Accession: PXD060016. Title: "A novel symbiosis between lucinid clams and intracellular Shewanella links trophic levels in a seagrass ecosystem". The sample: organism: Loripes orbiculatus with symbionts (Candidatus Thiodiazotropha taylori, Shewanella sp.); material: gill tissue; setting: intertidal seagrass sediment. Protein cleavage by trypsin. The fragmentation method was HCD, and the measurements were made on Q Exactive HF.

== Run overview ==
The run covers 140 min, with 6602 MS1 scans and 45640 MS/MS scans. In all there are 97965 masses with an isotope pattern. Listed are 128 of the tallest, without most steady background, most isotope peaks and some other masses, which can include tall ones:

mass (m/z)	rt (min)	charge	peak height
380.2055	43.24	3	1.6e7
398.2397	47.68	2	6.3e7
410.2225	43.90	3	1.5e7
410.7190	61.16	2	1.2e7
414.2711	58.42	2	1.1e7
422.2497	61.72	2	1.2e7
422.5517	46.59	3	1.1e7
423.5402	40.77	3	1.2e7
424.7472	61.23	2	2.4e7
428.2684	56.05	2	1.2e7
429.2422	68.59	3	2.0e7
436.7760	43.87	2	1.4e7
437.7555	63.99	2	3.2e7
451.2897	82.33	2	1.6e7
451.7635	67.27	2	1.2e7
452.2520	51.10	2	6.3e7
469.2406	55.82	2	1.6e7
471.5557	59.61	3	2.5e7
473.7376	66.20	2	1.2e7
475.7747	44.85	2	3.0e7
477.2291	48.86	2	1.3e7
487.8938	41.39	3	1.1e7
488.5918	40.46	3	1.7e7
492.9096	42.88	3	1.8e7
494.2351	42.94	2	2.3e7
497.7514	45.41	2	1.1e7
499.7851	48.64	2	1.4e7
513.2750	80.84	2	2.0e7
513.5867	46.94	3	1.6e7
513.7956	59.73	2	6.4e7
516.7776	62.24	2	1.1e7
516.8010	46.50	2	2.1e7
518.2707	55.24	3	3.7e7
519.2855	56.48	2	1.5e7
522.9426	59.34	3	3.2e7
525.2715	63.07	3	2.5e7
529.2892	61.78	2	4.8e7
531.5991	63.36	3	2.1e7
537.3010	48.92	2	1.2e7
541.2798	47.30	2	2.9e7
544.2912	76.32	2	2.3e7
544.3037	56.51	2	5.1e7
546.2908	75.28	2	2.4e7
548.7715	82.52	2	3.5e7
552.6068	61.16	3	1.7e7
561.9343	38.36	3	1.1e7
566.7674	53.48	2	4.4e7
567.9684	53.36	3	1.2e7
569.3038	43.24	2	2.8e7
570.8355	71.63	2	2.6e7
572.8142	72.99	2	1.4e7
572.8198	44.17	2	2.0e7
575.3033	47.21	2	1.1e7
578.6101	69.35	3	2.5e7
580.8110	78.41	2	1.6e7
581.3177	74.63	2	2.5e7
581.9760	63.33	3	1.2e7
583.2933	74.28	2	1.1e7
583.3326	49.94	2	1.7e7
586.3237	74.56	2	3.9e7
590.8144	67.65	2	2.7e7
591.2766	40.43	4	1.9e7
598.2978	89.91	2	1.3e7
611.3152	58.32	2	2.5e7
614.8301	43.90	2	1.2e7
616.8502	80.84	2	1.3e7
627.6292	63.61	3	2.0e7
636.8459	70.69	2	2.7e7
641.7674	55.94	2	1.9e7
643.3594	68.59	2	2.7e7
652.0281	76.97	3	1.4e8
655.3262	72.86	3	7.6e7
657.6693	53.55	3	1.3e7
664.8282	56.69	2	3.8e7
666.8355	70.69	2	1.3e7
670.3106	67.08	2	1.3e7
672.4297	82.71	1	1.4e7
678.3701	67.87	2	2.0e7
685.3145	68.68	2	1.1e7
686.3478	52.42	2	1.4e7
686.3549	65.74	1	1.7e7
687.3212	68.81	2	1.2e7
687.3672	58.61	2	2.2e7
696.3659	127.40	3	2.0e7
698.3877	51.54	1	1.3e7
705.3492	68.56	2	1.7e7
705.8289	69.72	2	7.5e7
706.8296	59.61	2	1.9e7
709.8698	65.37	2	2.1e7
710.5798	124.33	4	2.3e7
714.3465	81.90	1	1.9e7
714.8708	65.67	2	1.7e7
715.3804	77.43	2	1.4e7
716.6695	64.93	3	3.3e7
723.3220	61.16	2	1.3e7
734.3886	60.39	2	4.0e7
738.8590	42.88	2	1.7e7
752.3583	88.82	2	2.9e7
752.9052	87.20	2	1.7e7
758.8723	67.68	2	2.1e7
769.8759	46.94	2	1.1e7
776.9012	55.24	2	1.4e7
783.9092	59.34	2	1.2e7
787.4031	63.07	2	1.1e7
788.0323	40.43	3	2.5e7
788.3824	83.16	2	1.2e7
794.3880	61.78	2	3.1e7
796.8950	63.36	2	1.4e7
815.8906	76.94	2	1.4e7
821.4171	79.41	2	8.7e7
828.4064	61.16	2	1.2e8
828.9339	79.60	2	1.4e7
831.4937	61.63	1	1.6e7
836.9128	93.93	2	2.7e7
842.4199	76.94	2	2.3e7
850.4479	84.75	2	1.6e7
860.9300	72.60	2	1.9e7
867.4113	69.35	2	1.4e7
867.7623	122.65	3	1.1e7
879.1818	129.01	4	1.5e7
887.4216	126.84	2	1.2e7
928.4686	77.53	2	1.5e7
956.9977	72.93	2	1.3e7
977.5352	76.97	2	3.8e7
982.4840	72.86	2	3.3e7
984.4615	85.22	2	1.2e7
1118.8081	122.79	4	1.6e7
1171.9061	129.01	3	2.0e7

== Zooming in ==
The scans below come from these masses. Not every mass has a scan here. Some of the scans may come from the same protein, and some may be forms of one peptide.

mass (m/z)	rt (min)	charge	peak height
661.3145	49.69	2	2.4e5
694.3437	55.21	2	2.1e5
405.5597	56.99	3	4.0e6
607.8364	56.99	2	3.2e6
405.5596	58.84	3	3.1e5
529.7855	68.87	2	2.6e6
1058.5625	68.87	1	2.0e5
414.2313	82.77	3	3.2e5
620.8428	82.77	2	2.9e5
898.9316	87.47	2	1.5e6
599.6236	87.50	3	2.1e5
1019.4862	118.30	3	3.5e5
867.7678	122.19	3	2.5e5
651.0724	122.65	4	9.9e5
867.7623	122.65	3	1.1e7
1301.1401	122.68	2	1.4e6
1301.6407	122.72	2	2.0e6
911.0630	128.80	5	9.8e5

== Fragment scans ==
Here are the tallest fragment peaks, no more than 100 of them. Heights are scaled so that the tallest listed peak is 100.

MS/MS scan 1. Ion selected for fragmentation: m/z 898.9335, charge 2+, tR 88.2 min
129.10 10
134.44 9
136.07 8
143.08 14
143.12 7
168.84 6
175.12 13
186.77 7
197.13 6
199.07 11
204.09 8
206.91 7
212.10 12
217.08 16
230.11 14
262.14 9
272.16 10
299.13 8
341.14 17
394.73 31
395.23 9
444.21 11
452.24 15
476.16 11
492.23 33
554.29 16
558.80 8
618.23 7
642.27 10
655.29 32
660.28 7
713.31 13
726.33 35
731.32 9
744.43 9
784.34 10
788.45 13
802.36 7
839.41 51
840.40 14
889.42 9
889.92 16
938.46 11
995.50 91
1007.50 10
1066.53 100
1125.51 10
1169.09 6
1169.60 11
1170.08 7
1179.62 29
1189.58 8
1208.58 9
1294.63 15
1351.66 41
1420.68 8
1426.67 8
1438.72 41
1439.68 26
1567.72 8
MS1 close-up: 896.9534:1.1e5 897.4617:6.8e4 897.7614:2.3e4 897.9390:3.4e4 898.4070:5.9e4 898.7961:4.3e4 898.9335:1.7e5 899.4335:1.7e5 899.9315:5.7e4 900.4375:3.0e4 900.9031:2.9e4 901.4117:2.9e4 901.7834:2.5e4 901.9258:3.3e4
Peptide: AASESGDLAGVLAYTEDK
Reliability: confident
What each peak is:
- y1-H2O, 129.10
- Imm-Y, 136.07
- b2, 143.08
- internal SE-H2O, 199.07
- b3-H2O, 212.10
- internal SE, 217.08
- b3, 230.11
- y2, 262.14
- b4-H2O, 341.14
- y4, 492.23
- b7, 618.23
- y5, 655.29
- b8-H2O, 713.31
- y6, 726.33
- b8, 731.32
- b9-H2O, 784.34
- b9, 802.36
- y7, 839.41
- p-H2O^2, 889.92
- y9, 995.50
- y10, 1066.53
- y11, 1179.62
- y12, 1294.63
- y13, 1351.66
- y14-H2O, 1420.68
- y14, 1438.72
- y15, 1567.72

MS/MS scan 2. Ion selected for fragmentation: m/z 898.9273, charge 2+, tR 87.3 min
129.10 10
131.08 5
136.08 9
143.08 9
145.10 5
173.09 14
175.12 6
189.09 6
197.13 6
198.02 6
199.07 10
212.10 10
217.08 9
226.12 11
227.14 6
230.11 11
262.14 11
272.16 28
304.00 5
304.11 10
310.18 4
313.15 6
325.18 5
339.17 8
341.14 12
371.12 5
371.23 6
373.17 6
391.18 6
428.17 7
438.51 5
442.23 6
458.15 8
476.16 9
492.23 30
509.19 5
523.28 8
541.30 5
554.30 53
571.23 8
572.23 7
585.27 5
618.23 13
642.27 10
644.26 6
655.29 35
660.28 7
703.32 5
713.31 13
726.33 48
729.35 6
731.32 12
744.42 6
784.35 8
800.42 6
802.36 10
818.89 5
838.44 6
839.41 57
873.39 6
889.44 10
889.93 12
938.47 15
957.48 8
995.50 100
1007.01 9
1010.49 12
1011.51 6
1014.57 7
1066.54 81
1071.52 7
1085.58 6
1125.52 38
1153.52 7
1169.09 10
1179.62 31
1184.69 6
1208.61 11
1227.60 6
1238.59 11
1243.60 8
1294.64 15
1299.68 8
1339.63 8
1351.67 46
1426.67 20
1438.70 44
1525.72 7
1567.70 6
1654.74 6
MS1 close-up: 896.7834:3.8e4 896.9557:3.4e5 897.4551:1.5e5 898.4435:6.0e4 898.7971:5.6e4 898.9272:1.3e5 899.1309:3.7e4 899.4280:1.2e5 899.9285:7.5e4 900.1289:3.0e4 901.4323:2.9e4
Same precursor as scan 1. Recurring here: scan 1's y6, y7, y9, y10, y11, y12, y13 and y14.
Peptide: AASESGDLAGVLAYTEDK
Reliability: probable
What each peak is:
- y1-H2O, 129.10
- Imm-Y, 136.08
- b2, 143.08
- internal SE-CO, 189.09
- internal SE-H2O, 199.07
- b3-H2O, 212.10
- internal SE, 217.08
- b3, 230.11
- y2, 262.14
- internal SES, 304.11
- b4-H2O, 341.14
- y3-H2O, 373.17
- y3, 391.18
- b5-H2O, 428.17
- y4, 492.23
- internal YTED, 509.19
- b7, 618.23
- y5, 655.29
- a8, 703.32
- b8-H2O, 713.31
- y6, 726.33
- b8, 731.32
- b9-H2O, 784.35
- b9, 802.36
- y16-H2O^2, 818.89
- y7, 839.41
- p-H2O^2, 889.93
- y8, 938.47
- y9, 995.50
- y10, 1066.54
- b12, 1071.52
- y11, 1179.62
- y12, 1294.64
- y13, 1351.67
- y14, 1438.70

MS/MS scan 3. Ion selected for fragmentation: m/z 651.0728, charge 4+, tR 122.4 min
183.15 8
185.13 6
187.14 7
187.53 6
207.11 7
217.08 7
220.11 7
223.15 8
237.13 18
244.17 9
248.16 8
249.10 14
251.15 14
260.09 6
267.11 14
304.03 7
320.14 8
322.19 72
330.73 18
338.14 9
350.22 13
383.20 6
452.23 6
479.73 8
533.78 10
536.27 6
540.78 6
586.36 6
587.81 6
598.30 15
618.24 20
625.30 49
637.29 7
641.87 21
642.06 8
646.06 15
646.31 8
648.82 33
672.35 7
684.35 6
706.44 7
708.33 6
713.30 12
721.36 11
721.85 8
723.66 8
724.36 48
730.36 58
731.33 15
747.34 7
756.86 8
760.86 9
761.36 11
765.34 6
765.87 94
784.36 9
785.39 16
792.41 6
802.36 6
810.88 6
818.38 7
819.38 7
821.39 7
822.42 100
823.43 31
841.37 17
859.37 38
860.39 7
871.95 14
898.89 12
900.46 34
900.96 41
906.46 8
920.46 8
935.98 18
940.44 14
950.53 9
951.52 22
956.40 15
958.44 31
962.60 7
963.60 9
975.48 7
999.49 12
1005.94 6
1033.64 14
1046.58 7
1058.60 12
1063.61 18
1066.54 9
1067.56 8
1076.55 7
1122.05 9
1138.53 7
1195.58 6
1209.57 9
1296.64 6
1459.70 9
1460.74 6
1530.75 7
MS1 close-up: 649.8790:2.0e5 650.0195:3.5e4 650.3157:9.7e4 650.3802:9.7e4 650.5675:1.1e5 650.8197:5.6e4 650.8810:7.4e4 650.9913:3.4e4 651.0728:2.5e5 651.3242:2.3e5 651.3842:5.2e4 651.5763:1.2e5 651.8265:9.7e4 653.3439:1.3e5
Relative to scan 1, the neutral mass is about 804.41 Da heavier. Shared peaks include scan 1's b7, b8 and b9. Moved by the same mass: that scan's y2 to 1066.54 (y9 here), y4 to 1296.64 (y11 here), y5 to 1459.70 (y12 here), y6 to 1530.75 (y13 here).
Peptide: AASESGDLAGVLAYTEDKVVSTDFR
Reliability: confident
What each peak is:
- internal LA, 185.13
- internal SE, 217.08
- internal SGD, 260.09
- y2, 322.19
- y9^2, 533.78
- y10^2, 598.30
- b7, 618.24
- y5, 625.30
- y11^2, 648.82
- b8-H2O, 713.30
- y12-H2O^2, 721.36
- y12-NH3^2, 721.85
- y6, 724.36
- y12^2, 730.36
- b8, 731.33
- y13-H2O^2, 756.86
- y13^2, 765.87
- b9-H2O, 784.36
- b9, 802.36
- y14^2, 822.42
- y7, 823.43
- b10-H2O, 841.37
- b10, 859.37
- y15^2, 871.95
- y16^2, 900.46
- y16^2 iso1, 900.96
- y17^2, 935.98
- b11-H2O, 940.44
- y8, 951.52
- b11, 958.44
- y9, 1066.54
- y21^2, 1122.05
- y10, 1195.58
- y11, 1296.64
- y12, 1459.70
- y13, 1530.75

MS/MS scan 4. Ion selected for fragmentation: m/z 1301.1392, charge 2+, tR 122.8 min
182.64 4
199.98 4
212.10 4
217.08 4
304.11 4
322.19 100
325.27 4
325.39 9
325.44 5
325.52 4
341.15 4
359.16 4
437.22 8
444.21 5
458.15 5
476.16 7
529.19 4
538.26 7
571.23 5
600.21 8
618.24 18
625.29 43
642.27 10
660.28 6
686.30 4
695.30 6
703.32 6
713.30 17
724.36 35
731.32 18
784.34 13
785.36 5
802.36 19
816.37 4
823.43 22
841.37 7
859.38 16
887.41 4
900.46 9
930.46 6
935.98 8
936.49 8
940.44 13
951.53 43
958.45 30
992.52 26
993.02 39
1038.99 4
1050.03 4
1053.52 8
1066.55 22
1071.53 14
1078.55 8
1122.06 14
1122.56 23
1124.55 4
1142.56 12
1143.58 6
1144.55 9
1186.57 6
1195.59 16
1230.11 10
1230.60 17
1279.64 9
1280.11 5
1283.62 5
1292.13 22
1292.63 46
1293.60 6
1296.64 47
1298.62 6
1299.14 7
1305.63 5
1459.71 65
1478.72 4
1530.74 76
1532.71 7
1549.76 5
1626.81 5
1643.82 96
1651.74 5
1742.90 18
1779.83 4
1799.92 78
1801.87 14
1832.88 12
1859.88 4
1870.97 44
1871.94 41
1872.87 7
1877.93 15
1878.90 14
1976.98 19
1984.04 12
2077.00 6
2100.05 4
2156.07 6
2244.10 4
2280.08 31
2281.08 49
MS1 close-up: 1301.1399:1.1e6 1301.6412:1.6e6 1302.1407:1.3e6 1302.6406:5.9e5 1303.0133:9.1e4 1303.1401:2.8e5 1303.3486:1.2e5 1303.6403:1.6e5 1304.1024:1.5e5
Same neutral mass as scan 3, at another charge and at about the same time. The peaks in common include that scan's y9, y10, y11, y12, y13, y16^2, y17^2 and y21^2.
Peptide: AASESGDLAGVLAYTEDKVVSTDFR
Reliability: confident
What each peak is:
- b3-H2O, 212.10
- internal SE, 217.08
- internal SES, 304.11
- y2, 322.19
- b4-H2O, 341.15
- b4, 359.16
- y3, 437.22
- y4, 538.26
- b7, 618.24
- y5, 625.29
- a8, 703.32
- b8-H2O, 713.30
- y6, 724.36
- b8, 731.32
- b9-H2O, 784.34
- b9, 802.36
- y7, 823.43
- b10-H2O, 841.37
- b10, 859.38
- y16^2, 900.46
- y17^2, 935.98
- b11-H2O, 940.44
- y8, 951.53
- b11, 958.45
- y18^2, 992.52
- y18^2 iso1, 993.02
- y19^2, 1050.03
- b12-H2O, 1053.52
- y9, 1066.55
- b12, 1071.53
- y20^2, 1078.55
- y21^2, 1122.06
- y21^2 iso1, 1122.56
- b13-H2O, 1124.55
- b13, 1142.56
- y22^2, 1186.57
- y10, 1195.59
- y23^2, 1230.11
- y23^2 iso1, 1230.60
- p-H2O^2, 1292.13
- p-NH3^2, 1292.63
- y11, 1296.64
- b14, 1305.63
- y12, 1459.71
- y13, 1530.74
- y14-NH3, 1626.81
- y14, 1643.82
- y15, 1742.90
- y16, 1799.92
- b19-H2O, 1859.88
- y17, 1870.97
- b20, 1976.98
- y18, 1984.04
- y20, 2156.07
- b23, 2280.08
- b23 iso1, 2281.08

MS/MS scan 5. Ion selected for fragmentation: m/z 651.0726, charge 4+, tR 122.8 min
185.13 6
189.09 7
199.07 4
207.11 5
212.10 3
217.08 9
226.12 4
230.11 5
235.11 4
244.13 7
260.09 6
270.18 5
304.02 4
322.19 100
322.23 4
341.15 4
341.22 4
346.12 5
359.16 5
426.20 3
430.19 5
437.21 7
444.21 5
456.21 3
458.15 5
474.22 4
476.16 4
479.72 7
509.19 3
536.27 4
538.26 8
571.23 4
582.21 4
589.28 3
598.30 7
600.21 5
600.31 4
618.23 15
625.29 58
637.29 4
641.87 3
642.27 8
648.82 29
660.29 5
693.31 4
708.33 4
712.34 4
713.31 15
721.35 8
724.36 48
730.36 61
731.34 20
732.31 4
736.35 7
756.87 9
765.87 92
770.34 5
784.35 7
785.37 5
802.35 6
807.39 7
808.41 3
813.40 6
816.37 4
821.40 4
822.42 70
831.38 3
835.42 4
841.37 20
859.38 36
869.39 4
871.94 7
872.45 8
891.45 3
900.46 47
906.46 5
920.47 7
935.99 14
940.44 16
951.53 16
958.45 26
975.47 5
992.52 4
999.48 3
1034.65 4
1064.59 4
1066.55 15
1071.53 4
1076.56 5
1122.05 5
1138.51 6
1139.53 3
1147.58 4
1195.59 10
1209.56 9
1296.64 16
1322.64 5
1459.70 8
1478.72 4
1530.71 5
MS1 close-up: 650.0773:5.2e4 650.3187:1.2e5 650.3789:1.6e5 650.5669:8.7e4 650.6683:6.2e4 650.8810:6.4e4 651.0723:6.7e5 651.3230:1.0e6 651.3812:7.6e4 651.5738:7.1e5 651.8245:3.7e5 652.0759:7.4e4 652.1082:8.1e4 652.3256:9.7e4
The same precursor as scan 3 and at about the same time. The peaks in common include that scan's y11^2, y12, y12^2, y13^2, y14^2, y15^2, y16^2 and y21^2.
Peptide: AASESGDLAGVLAYTEDKVVSTDFR
Reliability: confident
What each peak is:
- internal LA, 185.13
- internal ST, 189.09
- internal SE-H2O, 199.07
- internal AY-CO, 207.11
- b3-H2O, 212.10
- internal SE, 217.08
- b3, 230.11
- internal AY, 235.11
- internal DK, 244.13
- internal SGD, 260.09
- internal GVL, 270.18
- y2, 322.19
- b4-H2O, 341.15
- internal LAGV, 341.22
- internal TED, 346.12
- b4, 359.16
- y3, 437.21
- internal TEDK, 474.22
- internal YTED, 509.19
- y4, 538.26
- y10^2, 598.30
- b7, 618.23
- y5, 625.29
- y11^2, 648.82
- b8-H2O, 713.31
- y12-H2O^2, 721.35
- y6, 724.36
- y12^2, 730.36
- y13-H2O^2, 756.87
- y13^2, 765.87
- b9-H2O, 784.35
- b9, 802.35
- y14^2, 822.42
- a10, 831.38
- b10-H2O, 841.37
- b10, 859.38
- y15^2, 871.94
- y15^2 iso1, 872.45
- y16-H2O^2, 891.45
- y16^2, 900.46
- b11-H2O, 940.44
- y8, 951.53
- b11, 958.45
- y18^2, 992.52
- y9, 1066.55
- b12, 1071.53
- y21^2, 1122.05
- y10, 1195.59
- y11, 1296.64
- y12, 1459.70

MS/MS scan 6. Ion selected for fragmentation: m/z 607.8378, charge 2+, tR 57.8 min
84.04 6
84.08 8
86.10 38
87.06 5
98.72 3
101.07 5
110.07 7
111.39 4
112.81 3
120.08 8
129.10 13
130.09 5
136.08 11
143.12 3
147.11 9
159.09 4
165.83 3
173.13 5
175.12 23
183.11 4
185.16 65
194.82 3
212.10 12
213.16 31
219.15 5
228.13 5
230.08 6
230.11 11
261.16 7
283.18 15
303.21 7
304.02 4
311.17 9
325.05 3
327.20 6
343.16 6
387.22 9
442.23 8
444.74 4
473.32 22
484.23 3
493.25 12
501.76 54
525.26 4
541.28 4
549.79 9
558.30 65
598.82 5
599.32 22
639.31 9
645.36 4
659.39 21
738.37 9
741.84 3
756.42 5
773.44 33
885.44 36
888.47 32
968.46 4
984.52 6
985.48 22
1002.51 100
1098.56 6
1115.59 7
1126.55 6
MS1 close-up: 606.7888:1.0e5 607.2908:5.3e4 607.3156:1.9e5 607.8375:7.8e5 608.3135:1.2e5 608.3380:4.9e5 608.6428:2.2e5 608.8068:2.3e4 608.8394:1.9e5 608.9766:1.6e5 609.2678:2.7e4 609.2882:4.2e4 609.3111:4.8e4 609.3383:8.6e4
Peptide: VLNDNWGIKR
Reliability: confident
What each peak is:
- Imm-K-NH3, 84.08
- Imm-L/I, 86.10
- Imm-N, 87.06
- Imm-W, 159.09
- y1, 175.12
- a2, 185.16
- b2, 213.16
- internal LN, 228.13
- internal ND, 230.08
- y2, 303.21
- b3, 327.20
- internal LND, 343.16
- y6^2, 387.22
- b4, 442.23
- y7^2, 444.74
- y4, 473.32
- y8-NH3^2, 493.25
- y8^2, 501.76
- y9-NH3^2, 549.79
- y9^2, 558.30
- p-NH3^2, 599.32
- y5, 659.39
- y6-NH3, 756.42
- y6, 773.44
- y7, 888.47
- y8-NH3, 985.48
- y8, 1002.51
- y9-NH3, 1098.56
- y9, 1115.59

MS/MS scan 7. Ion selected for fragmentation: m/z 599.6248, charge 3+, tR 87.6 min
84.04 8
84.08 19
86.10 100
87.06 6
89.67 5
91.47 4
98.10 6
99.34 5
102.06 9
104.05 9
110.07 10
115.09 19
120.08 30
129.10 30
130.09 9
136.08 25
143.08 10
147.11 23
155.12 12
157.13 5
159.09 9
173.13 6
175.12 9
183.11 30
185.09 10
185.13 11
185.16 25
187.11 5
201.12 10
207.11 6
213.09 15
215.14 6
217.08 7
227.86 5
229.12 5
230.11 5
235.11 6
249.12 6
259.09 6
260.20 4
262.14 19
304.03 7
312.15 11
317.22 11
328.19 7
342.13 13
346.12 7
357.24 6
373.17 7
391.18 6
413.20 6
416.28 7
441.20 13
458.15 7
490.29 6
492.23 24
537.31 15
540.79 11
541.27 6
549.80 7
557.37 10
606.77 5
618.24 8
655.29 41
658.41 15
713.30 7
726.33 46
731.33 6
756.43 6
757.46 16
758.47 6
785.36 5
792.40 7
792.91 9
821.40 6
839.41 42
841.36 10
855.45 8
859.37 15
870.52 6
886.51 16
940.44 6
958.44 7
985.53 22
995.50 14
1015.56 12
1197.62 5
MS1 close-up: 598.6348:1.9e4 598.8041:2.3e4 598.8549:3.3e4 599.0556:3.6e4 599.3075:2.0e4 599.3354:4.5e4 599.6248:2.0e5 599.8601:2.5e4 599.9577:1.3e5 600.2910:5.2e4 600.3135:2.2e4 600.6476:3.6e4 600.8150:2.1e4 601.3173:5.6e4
The same neutral mass as scan 1, at another charge. The peaks in common include scan 1's b7, b8, y2, y4, y5, y6, y7 and y9.
Peptide: AASESGDLAGVLAYTEDK
Reliability: confident
What each peak is:
- Imm-E-H2O, 84.04
- Imm-K-NH3, 84.08
- Imm-L/I, 86.10
- Imm-E, 102.06
- a2, 115.09
- y1-H2O, 129.10
- y1-NH3, 130.09
- Imm-Y, 136.08
- b2, 143.08
- y1, 147.11
- internal LA-CO, 157.13
- internal LA, 185.13
- internal DL-CO, 201.12
- internal AY-CO, 207.11
- internal SE, 217.08
- internal DL, 229.12
- b3, 230.11
- internal AY, 235.11
- y2, 262.14
- internal TED, 346.12
- y3-H2O, 373.17
- y3, 391.18
- y4, 492.23
- b7, 618.24
- y5, 655.29
- b8-H2O, 713.30
- y6, 726.33
- b8, 731.33
- y7-H2O, 821.40
- y7, 839.41
- b10-H2O, 841.36
- b10, 859.37
- b11-H2O, 940.44
- b11, 958.44
- y9, 995.50

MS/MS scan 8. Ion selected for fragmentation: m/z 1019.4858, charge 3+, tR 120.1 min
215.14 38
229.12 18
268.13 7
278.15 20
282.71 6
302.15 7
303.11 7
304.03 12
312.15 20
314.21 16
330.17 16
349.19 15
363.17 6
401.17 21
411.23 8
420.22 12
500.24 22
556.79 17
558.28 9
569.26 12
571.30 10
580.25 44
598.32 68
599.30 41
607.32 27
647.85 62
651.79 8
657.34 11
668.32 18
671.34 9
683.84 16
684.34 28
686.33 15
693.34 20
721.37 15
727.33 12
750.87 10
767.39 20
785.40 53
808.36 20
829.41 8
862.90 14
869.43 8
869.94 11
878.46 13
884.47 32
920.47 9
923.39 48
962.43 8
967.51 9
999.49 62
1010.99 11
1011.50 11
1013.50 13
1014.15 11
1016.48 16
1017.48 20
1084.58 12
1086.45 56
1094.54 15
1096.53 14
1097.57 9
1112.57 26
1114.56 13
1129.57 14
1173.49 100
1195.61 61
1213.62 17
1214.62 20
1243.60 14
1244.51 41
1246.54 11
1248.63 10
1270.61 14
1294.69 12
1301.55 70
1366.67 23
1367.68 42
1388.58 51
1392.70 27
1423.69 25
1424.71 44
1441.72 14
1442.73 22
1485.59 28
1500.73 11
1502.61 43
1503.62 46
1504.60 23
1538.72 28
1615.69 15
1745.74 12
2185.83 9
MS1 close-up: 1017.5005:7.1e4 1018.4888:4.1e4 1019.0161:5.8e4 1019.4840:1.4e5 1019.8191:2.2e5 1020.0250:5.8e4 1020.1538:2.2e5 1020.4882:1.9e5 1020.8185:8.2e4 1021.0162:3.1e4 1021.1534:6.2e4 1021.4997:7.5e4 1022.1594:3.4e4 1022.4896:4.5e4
Peptide: VPTSDVSVVDLTVELNSGASYDDIC[+57.0215]AAMK
Reliability: confident
What each peak is:
- internal LT, 215.14
- internal DL, 229.12
- y2, 278.15
- internal C[+57.0215]AA, 303.11
- internal LTV, 314.21
- y3, 349.19
- internal PTSD, 401.17
- y4, 420.22
- b5, 500.24
- a6, 571.30
- y5, 580.25
- b6, 599.30
- b7-H2O, 668.32
- b7, 686.33
- y6, 693.34
- b8-H2O, 767.39
- b8, 785.40
- y7, 808.36
- b9, 884.47
- y8, 923.39
- b10, 999.49
- a11, 1084.58
- y9, 1086.45
- b11, 1112.57
- y10, 1173.49
- b12-H2O, 1195.61
- b12, 1213.62
- b12 iso1, 1214.62
- y11, 1244.51
- y24-NH3^2, 1270.61
- b13-H2O, 1294.69
- y12, 1301.55
- y13, 1388.58
- b14, 1441.72
- b14 iso1, 1442.73
- y14-NH3, 1485.59
- y14, 1502.61
- y14 iso1, 1503.62
- y15, 1615.69

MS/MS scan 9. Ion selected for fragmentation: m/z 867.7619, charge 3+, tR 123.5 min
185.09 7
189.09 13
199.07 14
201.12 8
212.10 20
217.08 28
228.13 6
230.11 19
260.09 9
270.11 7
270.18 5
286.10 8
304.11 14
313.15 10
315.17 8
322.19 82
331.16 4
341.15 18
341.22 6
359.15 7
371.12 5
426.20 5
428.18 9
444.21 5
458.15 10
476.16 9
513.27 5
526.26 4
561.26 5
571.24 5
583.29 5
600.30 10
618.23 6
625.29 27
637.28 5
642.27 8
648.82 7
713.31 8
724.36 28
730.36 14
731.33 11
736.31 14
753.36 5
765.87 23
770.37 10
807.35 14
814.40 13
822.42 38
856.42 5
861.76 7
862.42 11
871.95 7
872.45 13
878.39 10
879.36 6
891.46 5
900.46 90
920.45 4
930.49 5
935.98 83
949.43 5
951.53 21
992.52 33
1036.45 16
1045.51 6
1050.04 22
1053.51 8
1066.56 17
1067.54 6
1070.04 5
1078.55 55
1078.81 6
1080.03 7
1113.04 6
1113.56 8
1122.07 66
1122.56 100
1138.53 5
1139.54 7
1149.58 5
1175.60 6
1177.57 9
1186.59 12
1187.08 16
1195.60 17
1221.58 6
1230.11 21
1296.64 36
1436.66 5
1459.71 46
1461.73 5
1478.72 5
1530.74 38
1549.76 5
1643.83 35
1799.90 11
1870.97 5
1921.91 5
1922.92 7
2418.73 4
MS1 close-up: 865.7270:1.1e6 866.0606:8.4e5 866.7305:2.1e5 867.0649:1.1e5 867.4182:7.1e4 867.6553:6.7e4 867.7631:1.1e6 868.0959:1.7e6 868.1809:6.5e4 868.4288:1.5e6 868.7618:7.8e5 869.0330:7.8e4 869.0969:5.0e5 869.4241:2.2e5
The same neutral mass as scan 4, at another charge. Recurring here: scan 4's y17, y17^2, y18^2, y19^2, y20^2, y21^2, y22^2 and y23^2.
Peptide: AASESGDLAGVLAYTEDKVVSTDFR
Reliability: confident
What each peak is:
- internal ST, 189.09
- internal SE-H2O, 199.07
- b3-H2O, 212.10
- internal SE, 217.08
- internal AGV, 228.13
- b3, 230.11
- internal SGD, 260.09
- internal GVL, 270.18
- internal SES-H2O, 286.10
- internal SES, 304.11
- y5^2, 313.15
- y2, 322.19
- a4, 331.16
- b4-H2O, 341.15
- internal LAGV, 341.22
- b4, 359.15
- b5-H2O, 428.18
- b7, 618.23
- y5, 625.29
- y11^2, 648.82
- b8-H2O, 713.31
- y6, 724.36
- y12^2, 730.36
- b8, 731.33
- y13^2, 765.87
- y14^2, 822.42
- p-H2O^3, 861.76
- y15^2, 871.95
- y15^2 iso1, 872.45
- y16-H2O^2, 891.46
- y16^2, 900.46
- y17^2, 935.98
- y8, 951.53
- y18^2, 992.52
- y19^2, 1050.04
- y9, 1066.56
- y20-NH3^2, 1070.04
- y20^2, 1078.55
- y21-NH3^2, 1113.56
- y21^2, 1122.07
- y21^2 iso1, 1122.56
- y10-H2O, 1177.57
- y22^2, 1186.59
- y10, 1195.60
- y23-NH3^2, 1221.58
- y23^2, 1230.11
- y11, 1296.64
- y12, 1459.71
- y13, 1530.74
- y14, 1643.83
- y16, 1799.90
- y17, 1870.97

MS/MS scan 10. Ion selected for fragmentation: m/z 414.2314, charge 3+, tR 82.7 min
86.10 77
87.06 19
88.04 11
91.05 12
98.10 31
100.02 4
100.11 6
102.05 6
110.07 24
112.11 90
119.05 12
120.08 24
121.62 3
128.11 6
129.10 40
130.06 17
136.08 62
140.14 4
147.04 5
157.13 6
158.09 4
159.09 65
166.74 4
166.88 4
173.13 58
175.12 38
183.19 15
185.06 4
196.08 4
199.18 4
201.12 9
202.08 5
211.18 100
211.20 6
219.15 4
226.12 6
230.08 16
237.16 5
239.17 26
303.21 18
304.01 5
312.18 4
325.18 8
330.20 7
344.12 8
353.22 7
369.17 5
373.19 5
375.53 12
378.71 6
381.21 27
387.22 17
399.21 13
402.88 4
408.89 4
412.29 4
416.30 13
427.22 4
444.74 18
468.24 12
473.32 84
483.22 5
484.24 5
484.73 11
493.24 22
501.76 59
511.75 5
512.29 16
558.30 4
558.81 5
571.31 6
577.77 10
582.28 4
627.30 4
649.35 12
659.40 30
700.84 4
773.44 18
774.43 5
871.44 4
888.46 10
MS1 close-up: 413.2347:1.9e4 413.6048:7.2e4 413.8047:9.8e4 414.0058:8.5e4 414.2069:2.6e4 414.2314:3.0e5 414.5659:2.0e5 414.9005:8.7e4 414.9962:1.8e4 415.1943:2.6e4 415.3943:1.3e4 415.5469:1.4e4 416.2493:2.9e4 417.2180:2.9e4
Against scan 6, the neutral mass is about 26.01 Da heavier. The peaks in common include scan 6's y4, y5, y6, y6^2, y7, y7^2, y8^2 and y9^2. Shifted by that mass: that scan's b2 to 239.17, b3 to 353.22, b4 to 468.24.
Peptide: [+26.0157]-VLNDNWGIKR
Reliability: probable
What each peak is:
- Imm-L/I, 86.10
- Imm-N, 87.06
- Imm-D, 88.04
- a1, 98.10
- y1-NH3, 158.09
- Imm-W, 159.09
- y1, 175.12
- internal ND-CO, 202.08
- a2, 211.18
- internal ND, 230.08
- y4^2, 237.16
- b2, 239.17
- y2, 303.21
- y5^2, 330.20
- internal NDN, 344.12
- b3, 353.22
- y6-NH3^2, 378.71
- y6^2, 387.22
- y3, 416.30
- y7^2, 444.74
- b4, 468.24
- y4, 473.32
- y8-NH3^2, 493.24
- y8^2, 501.76
- y9^2, 558.30
- b5, 582.28
- y5, 659.40
- y6, 773.44
- y7-NH3, 871.44
- y7, 888.46

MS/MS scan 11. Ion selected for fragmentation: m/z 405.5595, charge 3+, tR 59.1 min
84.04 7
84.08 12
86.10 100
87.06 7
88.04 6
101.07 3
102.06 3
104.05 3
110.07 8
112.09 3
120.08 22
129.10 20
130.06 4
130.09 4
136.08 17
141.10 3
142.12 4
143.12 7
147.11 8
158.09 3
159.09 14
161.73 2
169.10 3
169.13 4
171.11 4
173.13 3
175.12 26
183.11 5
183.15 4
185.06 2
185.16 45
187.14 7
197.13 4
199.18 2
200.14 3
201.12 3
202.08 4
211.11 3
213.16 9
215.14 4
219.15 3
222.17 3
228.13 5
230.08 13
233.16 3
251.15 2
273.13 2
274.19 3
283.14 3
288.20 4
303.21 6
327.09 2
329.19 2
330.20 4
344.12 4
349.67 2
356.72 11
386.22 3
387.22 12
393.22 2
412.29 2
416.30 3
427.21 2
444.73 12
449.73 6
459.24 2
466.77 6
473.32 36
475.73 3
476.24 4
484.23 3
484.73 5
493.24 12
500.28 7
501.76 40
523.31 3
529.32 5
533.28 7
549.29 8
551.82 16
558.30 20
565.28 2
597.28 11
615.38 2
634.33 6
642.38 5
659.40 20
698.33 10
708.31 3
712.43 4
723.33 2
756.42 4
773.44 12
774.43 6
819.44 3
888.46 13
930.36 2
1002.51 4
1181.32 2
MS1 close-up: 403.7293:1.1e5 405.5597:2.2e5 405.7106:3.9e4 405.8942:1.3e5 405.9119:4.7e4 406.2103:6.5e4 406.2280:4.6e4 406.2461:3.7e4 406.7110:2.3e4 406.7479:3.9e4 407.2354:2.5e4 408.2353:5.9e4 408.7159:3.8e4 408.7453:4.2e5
Same neutral mass as scan 6, at another charge. Shared peaks include that scan's y5, y6, y6^2, y7, y7^2, y8, y8^2 and y9^2.
Peptide: VLNDNWGIKR
Reliability: confident
What each peak is:
- Imm-K-NH3, 84.08
- Imm-L/I, 86.10
- Imm-N, 87.06
- Imm-D, 88.04
- Imm-R-NH3, 112.09
- internal GI-CO, 143.12
- y1-NH3, 158.09
- Imm-W, 159.09
- internal GI, 171.11
- y1, 175.12
- a2, 185.16
- y3-NH3^2, 200.14
- internal ND-CO, 202.08
- b2, 213.16
- internal LN, 228.13
- internal ND, 230.08
- y2, 303.21
- y5^2, 330.20
- internal NDN, 344.12
- y6^2, 387.22
- y3, 416.30
- y7^2, 444.73
- y4, 473.32
- y8-NH3^2, 493.24
- y8^2, 501.76
- y9-H2O^2, 549.29
- y9^2, 558.30
- y5, 659.40
- y6-NH3, 756.42
- y6, 773.44
- y7, 888.46
- y8, 1002.51

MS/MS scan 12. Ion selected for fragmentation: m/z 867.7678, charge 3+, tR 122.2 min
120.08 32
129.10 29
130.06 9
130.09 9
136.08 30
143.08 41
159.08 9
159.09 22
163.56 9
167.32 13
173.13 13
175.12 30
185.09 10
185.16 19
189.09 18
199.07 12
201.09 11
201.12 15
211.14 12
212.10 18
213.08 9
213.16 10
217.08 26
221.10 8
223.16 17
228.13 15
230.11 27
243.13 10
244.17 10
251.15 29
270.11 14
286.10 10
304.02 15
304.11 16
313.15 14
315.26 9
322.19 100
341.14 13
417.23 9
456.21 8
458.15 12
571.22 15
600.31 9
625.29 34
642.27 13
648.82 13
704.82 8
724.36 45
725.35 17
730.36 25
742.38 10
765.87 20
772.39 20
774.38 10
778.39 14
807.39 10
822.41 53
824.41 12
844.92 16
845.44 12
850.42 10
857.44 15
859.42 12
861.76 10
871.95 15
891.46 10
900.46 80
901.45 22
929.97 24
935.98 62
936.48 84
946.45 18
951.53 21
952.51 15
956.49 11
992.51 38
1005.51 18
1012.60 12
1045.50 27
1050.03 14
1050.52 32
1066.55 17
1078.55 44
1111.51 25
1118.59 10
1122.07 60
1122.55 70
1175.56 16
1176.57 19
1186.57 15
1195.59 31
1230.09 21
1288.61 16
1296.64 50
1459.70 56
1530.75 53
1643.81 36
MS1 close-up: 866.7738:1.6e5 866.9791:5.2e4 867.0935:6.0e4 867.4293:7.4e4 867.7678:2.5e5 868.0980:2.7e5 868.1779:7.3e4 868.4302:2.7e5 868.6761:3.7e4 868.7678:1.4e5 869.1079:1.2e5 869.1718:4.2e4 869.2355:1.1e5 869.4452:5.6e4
The same precursor as scan 9. Recurring here: scan 9's y16^2, y17^2, y18^2, y19^2, y20^2, y21^2, y22^2 and y23^2.
Peptide: AASESGDLAGVLAYTEDKVVSTDFR
Reliability: probable
What each peak is:
- Imm-F, 120.08
- Imm-Y, 136.08
- b2, 143.08
- internal AS, 159.08
- y1, 175.12
- internal VL-CO, 185.16
- internal ST, 189.09
- internal SE-H2O, 199.07
- b3-H2O, 212.10
- internal VL, 213.16
- internal SE, 217.08
- internal AGV, 228.13
- b3, 230.11
- internal SES-H2O, 286.10
- internal SES, 304.11
- y5^2, 313.15
- y2, 322.19
- b4-H2O, 341.14
- y5, 625.29
- y11^2, 648.82
- y6, 724.36
- y12^2, 730.36
- y13^2, 765.87
- y14^2, 822.41
- p-H2O^3, 861.76
- y15^2, 871.95
- y16-H2O^2, 891.46
- y16^2, 900.46
- y17^2, 935.98
- y17^2 iso1, 936.48
- y8, 951.53
- y18^2, 992.51
- y19^2, 1050.03
- y19^2 iso1, 1050.52
- y9, 1066.55
- y20^2, 1078.55
- y21^2, 1122.07
- y22^2, 1186.57
- y10, 1195.59
- y23^2, 1230.09
- y11, 1296.64
- y12, 1459.70
- y13, 1530.75
- y14, 1643.81

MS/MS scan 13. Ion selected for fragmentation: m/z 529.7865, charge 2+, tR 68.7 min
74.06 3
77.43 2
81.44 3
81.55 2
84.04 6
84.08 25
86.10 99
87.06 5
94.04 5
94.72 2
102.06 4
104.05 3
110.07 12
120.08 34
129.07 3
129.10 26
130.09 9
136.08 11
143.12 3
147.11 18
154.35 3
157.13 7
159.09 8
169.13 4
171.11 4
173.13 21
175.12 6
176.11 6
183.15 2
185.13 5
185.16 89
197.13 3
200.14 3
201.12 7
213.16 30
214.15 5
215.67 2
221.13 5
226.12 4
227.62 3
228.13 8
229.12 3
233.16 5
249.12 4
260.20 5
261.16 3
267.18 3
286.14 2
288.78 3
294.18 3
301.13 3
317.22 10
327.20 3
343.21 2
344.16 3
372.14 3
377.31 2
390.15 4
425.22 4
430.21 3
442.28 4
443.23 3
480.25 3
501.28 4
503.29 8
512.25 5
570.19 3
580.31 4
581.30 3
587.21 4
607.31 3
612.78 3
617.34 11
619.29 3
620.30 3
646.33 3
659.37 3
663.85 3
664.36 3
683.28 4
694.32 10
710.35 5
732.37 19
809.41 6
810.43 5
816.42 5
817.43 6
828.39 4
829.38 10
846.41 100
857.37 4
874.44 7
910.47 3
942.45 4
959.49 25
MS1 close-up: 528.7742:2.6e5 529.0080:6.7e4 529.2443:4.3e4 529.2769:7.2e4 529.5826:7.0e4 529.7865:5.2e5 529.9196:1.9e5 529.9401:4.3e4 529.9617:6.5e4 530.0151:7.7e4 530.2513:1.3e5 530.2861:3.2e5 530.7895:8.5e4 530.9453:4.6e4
Against scan 11, the neutral mass is about 156.10 Da lighter. Shared peaks include scan 11's b2. Moved by the same mass: scan 11's y2 to 147.11 (y1 here), y3 to 260.20 (y2 here), y4 to 317.22 (y3 here), y5 to 503.29 (y4 here), y6 to 617.34 (y5 here).
Peptide: VLNDNWGIK
Reliability: confident
What each peak is:
- Imm-K-NH3, 84.08
- Imm-L/I, 86.10
- Imm-N, 87.06
- y1-H2O, 129.10
- y1-NH3, 130.09
- internal GI-CO, 143.12
- y1, 147.11
- Imm-W, 159.09
- internal GI, 171.11
- a2, 185.16
- internal LN-CO, 200.14
- b2, 213.16
- internal LN, 228.13
- y2, 260.20
- internal NW, 301.13
- y3, 317.22
- b3, 327.20
- y8^2, 480.25
- y4, 503.29
- y5, 617.34
- y6, 732.37
- y7-H2O, 828.39
- y7-NH3, 829.38
- y7, 846.41
- y8, 959.49

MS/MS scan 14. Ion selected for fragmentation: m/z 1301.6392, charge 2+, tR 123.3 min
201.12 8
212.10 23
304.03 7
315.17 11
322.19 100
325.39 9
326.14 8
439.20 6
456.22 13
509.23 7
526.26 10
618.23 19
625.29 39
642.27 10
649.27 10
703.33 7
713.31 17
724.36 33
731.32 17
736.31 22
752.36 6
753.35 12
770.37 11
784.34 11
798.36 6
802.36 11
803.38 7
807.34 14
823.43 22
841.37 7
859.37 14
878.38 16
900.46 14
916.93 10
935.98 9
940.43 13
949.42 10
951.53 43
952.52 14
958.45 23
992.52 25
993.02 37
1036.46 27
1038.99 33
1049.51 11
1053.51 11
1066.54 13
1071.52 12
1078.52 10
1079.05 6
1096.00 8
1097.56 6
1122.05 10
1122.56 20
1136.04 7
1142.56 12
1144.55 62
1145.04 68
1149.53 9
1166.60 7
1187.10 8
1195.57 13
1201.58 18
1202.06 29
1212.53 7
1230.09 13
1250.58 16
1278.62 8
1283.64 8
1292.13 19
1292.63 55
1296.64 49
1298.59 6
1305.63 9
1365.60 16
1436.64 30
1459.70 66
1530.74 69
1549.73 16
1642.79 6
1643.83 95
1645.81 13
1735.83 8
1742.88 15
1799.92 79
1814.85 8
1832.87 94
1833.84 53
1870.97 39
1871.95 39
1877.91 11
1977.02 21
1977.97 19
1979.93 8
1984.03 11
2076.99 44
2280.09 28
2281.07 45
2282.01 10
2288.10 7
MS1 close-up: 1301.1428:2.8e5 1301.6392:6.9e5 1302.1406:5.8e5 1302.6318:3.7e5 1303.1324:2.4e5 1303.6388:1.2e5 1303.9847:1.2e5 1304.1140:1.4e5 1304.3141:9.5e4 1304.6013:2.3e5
Peptide: AASESGDLAGVLAYTEDKVVSTDFR as its M+1 isotope
Reliability: confident
What each peak is:
- b3-H2O, 212.10
- y2, 322.19
- b7, 618.23
- y5, 625.29
- a8, 703.33
- b8-H2O, 713.31
- y6, 724.36
- b8, 731.32
- b9-H2O, 784.34
- b9, 802.36
- y7, 823.43
- b10-H2O, 841.37
- b10, 859.37
- y16^2, 900.46
- y17^2, 935.98
- b11-H2O, 940.43
- y8, 951.53
- b11, 958.45
- y18^2, 992.52
- y18^2 iso1, 993.02
- y9-NH3, 1049.51
- b12-H2O, 1053.51
- y9, 1066.54
- b12, 1071.52
- y21^2, 1122.05
- y21^2 iso1, 1122.56
- b13, 1142.56
- y10, 1195.57
- y23^2, 1230.09
- y11-H2O, 1278.62
- p-H2O^2, 1292.13
- p-NH3^2, 1292.63
- y11, 1296.64
- b14, 1305.63
- y12, 1459.70
- y13, 1530.74
- y14, 1643.83
- y15, 1742.88
- y16, 1799.92
- y17, 1870.97
- b19, 1877.91
- b20, 1977.02
- y18, 1984.03
- b23, 2280.09

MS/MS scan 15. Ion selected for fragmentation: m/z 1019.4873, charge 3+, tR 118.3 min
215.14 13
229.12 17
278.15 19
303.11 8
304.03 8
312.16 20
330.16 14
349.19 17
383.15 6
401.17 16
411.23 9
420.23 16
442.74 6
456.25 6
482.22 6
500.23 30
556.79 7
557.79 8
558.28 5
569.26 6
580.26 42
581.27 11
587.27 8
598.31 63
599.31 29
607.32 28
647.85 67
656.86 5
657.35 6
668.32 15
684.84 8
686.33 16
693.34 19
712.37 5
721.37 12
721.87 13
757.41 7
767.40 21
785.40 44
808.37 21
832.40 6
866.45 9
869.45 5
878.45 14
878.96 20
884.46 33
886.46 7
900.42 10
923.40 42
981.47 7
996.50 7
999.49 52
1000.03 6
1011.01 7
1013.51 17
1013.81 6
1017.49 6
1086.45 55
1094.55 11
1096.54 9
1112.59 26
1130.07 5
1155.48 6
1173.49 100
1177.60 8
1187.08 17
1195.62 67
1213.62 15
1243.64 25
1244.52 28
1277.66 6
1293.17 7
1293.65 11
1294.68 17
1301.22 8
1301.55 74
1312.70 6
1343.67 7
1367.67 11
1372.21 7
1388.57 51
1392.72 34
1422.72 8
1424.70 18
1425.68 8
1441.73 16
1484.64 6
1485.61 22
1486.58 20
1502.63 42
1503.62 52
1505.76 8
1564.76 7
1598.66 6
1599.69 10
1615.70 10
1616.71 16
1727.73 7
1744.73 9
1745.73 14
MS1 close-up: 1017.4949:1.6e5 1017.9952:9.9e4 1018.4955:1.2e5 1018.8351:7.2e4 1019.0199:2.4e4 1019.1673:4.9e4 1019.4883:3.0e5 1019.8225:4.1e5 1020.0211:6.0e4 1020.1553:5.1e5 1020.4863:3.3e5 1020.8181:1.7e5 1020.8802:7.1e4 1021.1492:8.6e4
The same precursor as scan 8, but 2 min earlier. The peaks in common include scan 8's y8, y9, y10, y11, y12, y13, y14 and y15.
Peptide: VPTSDVSVVDLTVELNSGASYDDIC[+57.0215]AAMK
Reliability: probable
What each peak is:
- internal LT, 215.14
- internal DL, 229.12
- y2, 278.15
- internal C[+57.0215]AA, 303.11
- internal DLT-H2O, 312.16
- internal DLT, 330.16
- y3, 349.19
- internal PTSD, 401.17
- y4, 420.23
- internal VELN, 456.25
- b5-H2O, 482.22
- b5, 500.23
- y5, 580.26
- internal PTSDVS, 587.27
- b6, 599.31
- b7-H2O, 668.32
- b7, 686.33
- y6, 693.34
- a8, 757.41
- b8-H2O, 767.40
- b8, 785.40
- y7, 808.37
- b9-H2O, 866.45
- b9, 884.46
- y8, 923.40
- b10, 999.49
- p-NH3^3, 1013.81
- y9, 1086.45
- b11-H2O, 1094.55
- b11, 1112.59
- y10-H2O, 1155.48
- y10, 1173.49
- b12-H2O, 1195.62
- b12, 1213.62
- y11, 1244.52
- b13-H2O, 1294.68
- y12, 1301.55
- b13, 1312.70
- y13, 1388.57
- b14, 1441.73
- y14-NH3, 1485.61
- y14, 1502.63
- y15-NH3, 1598.66
- y15, 1615.70
- y15 iso1, 1616.71
- y16-NH3, 1727.73
- y16, 1744.73
- y16 iso1, 1745.73

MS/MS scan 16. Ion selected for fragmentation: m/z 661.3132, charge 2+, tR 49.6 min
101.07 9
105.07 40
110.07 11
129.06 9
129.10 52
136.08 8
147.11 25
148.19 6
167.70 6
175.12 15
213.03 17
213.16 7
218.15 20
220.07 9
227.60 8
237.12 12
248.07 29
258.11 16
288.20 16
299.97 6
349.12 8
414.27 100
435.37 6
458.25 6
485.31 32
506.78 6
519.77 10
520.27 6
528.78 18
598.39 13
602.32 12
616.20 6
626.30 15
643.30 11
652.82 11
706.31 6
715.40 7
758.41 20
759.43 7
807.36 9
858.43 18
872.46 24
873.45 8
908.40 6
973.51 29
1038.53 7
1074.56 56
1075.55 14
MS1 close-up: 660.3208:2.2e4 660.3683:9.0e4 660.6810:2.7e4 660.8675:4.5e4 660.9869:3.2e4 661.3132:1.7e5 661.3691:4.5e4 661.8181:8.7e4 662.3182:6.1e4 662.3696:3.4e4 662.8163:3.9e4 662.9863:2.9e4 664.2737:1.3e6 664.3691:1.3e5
Peptide: SC[+57.0215]TTNC[+57.0215]LAPVAK
Reliability: confident
What each peak is:
- y1-H2O, 129.10
- y1, 147.11
- y2, 218.15
- a2, 220.07
- b2, 248.07
- b3, 349.12
- y4, 414.27
- y5, 485.31
- y10-H2O^2, 528.78
- y6, 598.39
- y7, 758.41
- y8, 872.46
- y9, 973.51
- y10, 1074.56

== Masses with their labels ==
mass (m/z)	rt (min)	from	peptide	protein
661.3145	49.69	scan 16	SC[+57.0215]TTNC[+57.0215]LAPVAK	gap
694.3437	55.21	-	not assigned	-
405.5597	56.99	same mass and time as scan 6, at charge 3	VLNDNWGIKR	gap
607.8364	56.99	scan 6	VLNDNWGIKR	gap
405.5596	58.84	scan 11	VLNDNWGIKR	gap
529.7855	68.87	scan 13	VLNDNWGIK	gap
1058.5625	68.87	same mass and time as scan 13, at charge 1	VLNDNWGIK	gap
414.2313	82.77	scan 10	[+26.0157]-VLNDNWGIKR	gap
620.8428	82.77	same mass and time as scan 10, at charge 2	[+26.0157]-VLNDNWGIKR	gap
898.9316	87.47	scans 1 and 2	AASESGDLAGVLAYTEDK	gap
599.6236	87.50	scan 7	AASESGDLAGVLAYTEDK	gap
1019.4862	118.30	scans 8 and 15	VPTSDVSVVDLTVELNSGASYDDIC[+57.0215]AAMK	gap
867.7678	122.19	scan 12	AASESGDLAGVLAYTEDKVVSTDFR	gap
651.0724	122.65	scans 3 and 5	AASESGDLAGVLAYTEDKVVSTDFR	gap
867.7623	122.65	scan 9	AASESGDLAGVLAYTEDKVVSTDFR	gap
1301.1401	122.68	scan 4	AASESGDLAGVLAYTEDKVVSTDFR	gap
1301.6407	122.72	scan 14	AASESGDLAGVLAYTEDKVVSTDFR as its M+1 isotope	gap
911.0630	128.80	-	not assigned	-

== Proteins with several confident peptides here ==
- Scans 1, 2, 3, 4, 5, 6, 7, 8, 9, 10, 11, 12, 13, 14, 15 and 16: 6 peptides of Glyceraldehyde-3-phosphate dehydrogenase (gap, A0A9E4N6D2, Candidatus Thiodiazotropha). These scans cover residues 150-171 and 234-287 of its 333 residues.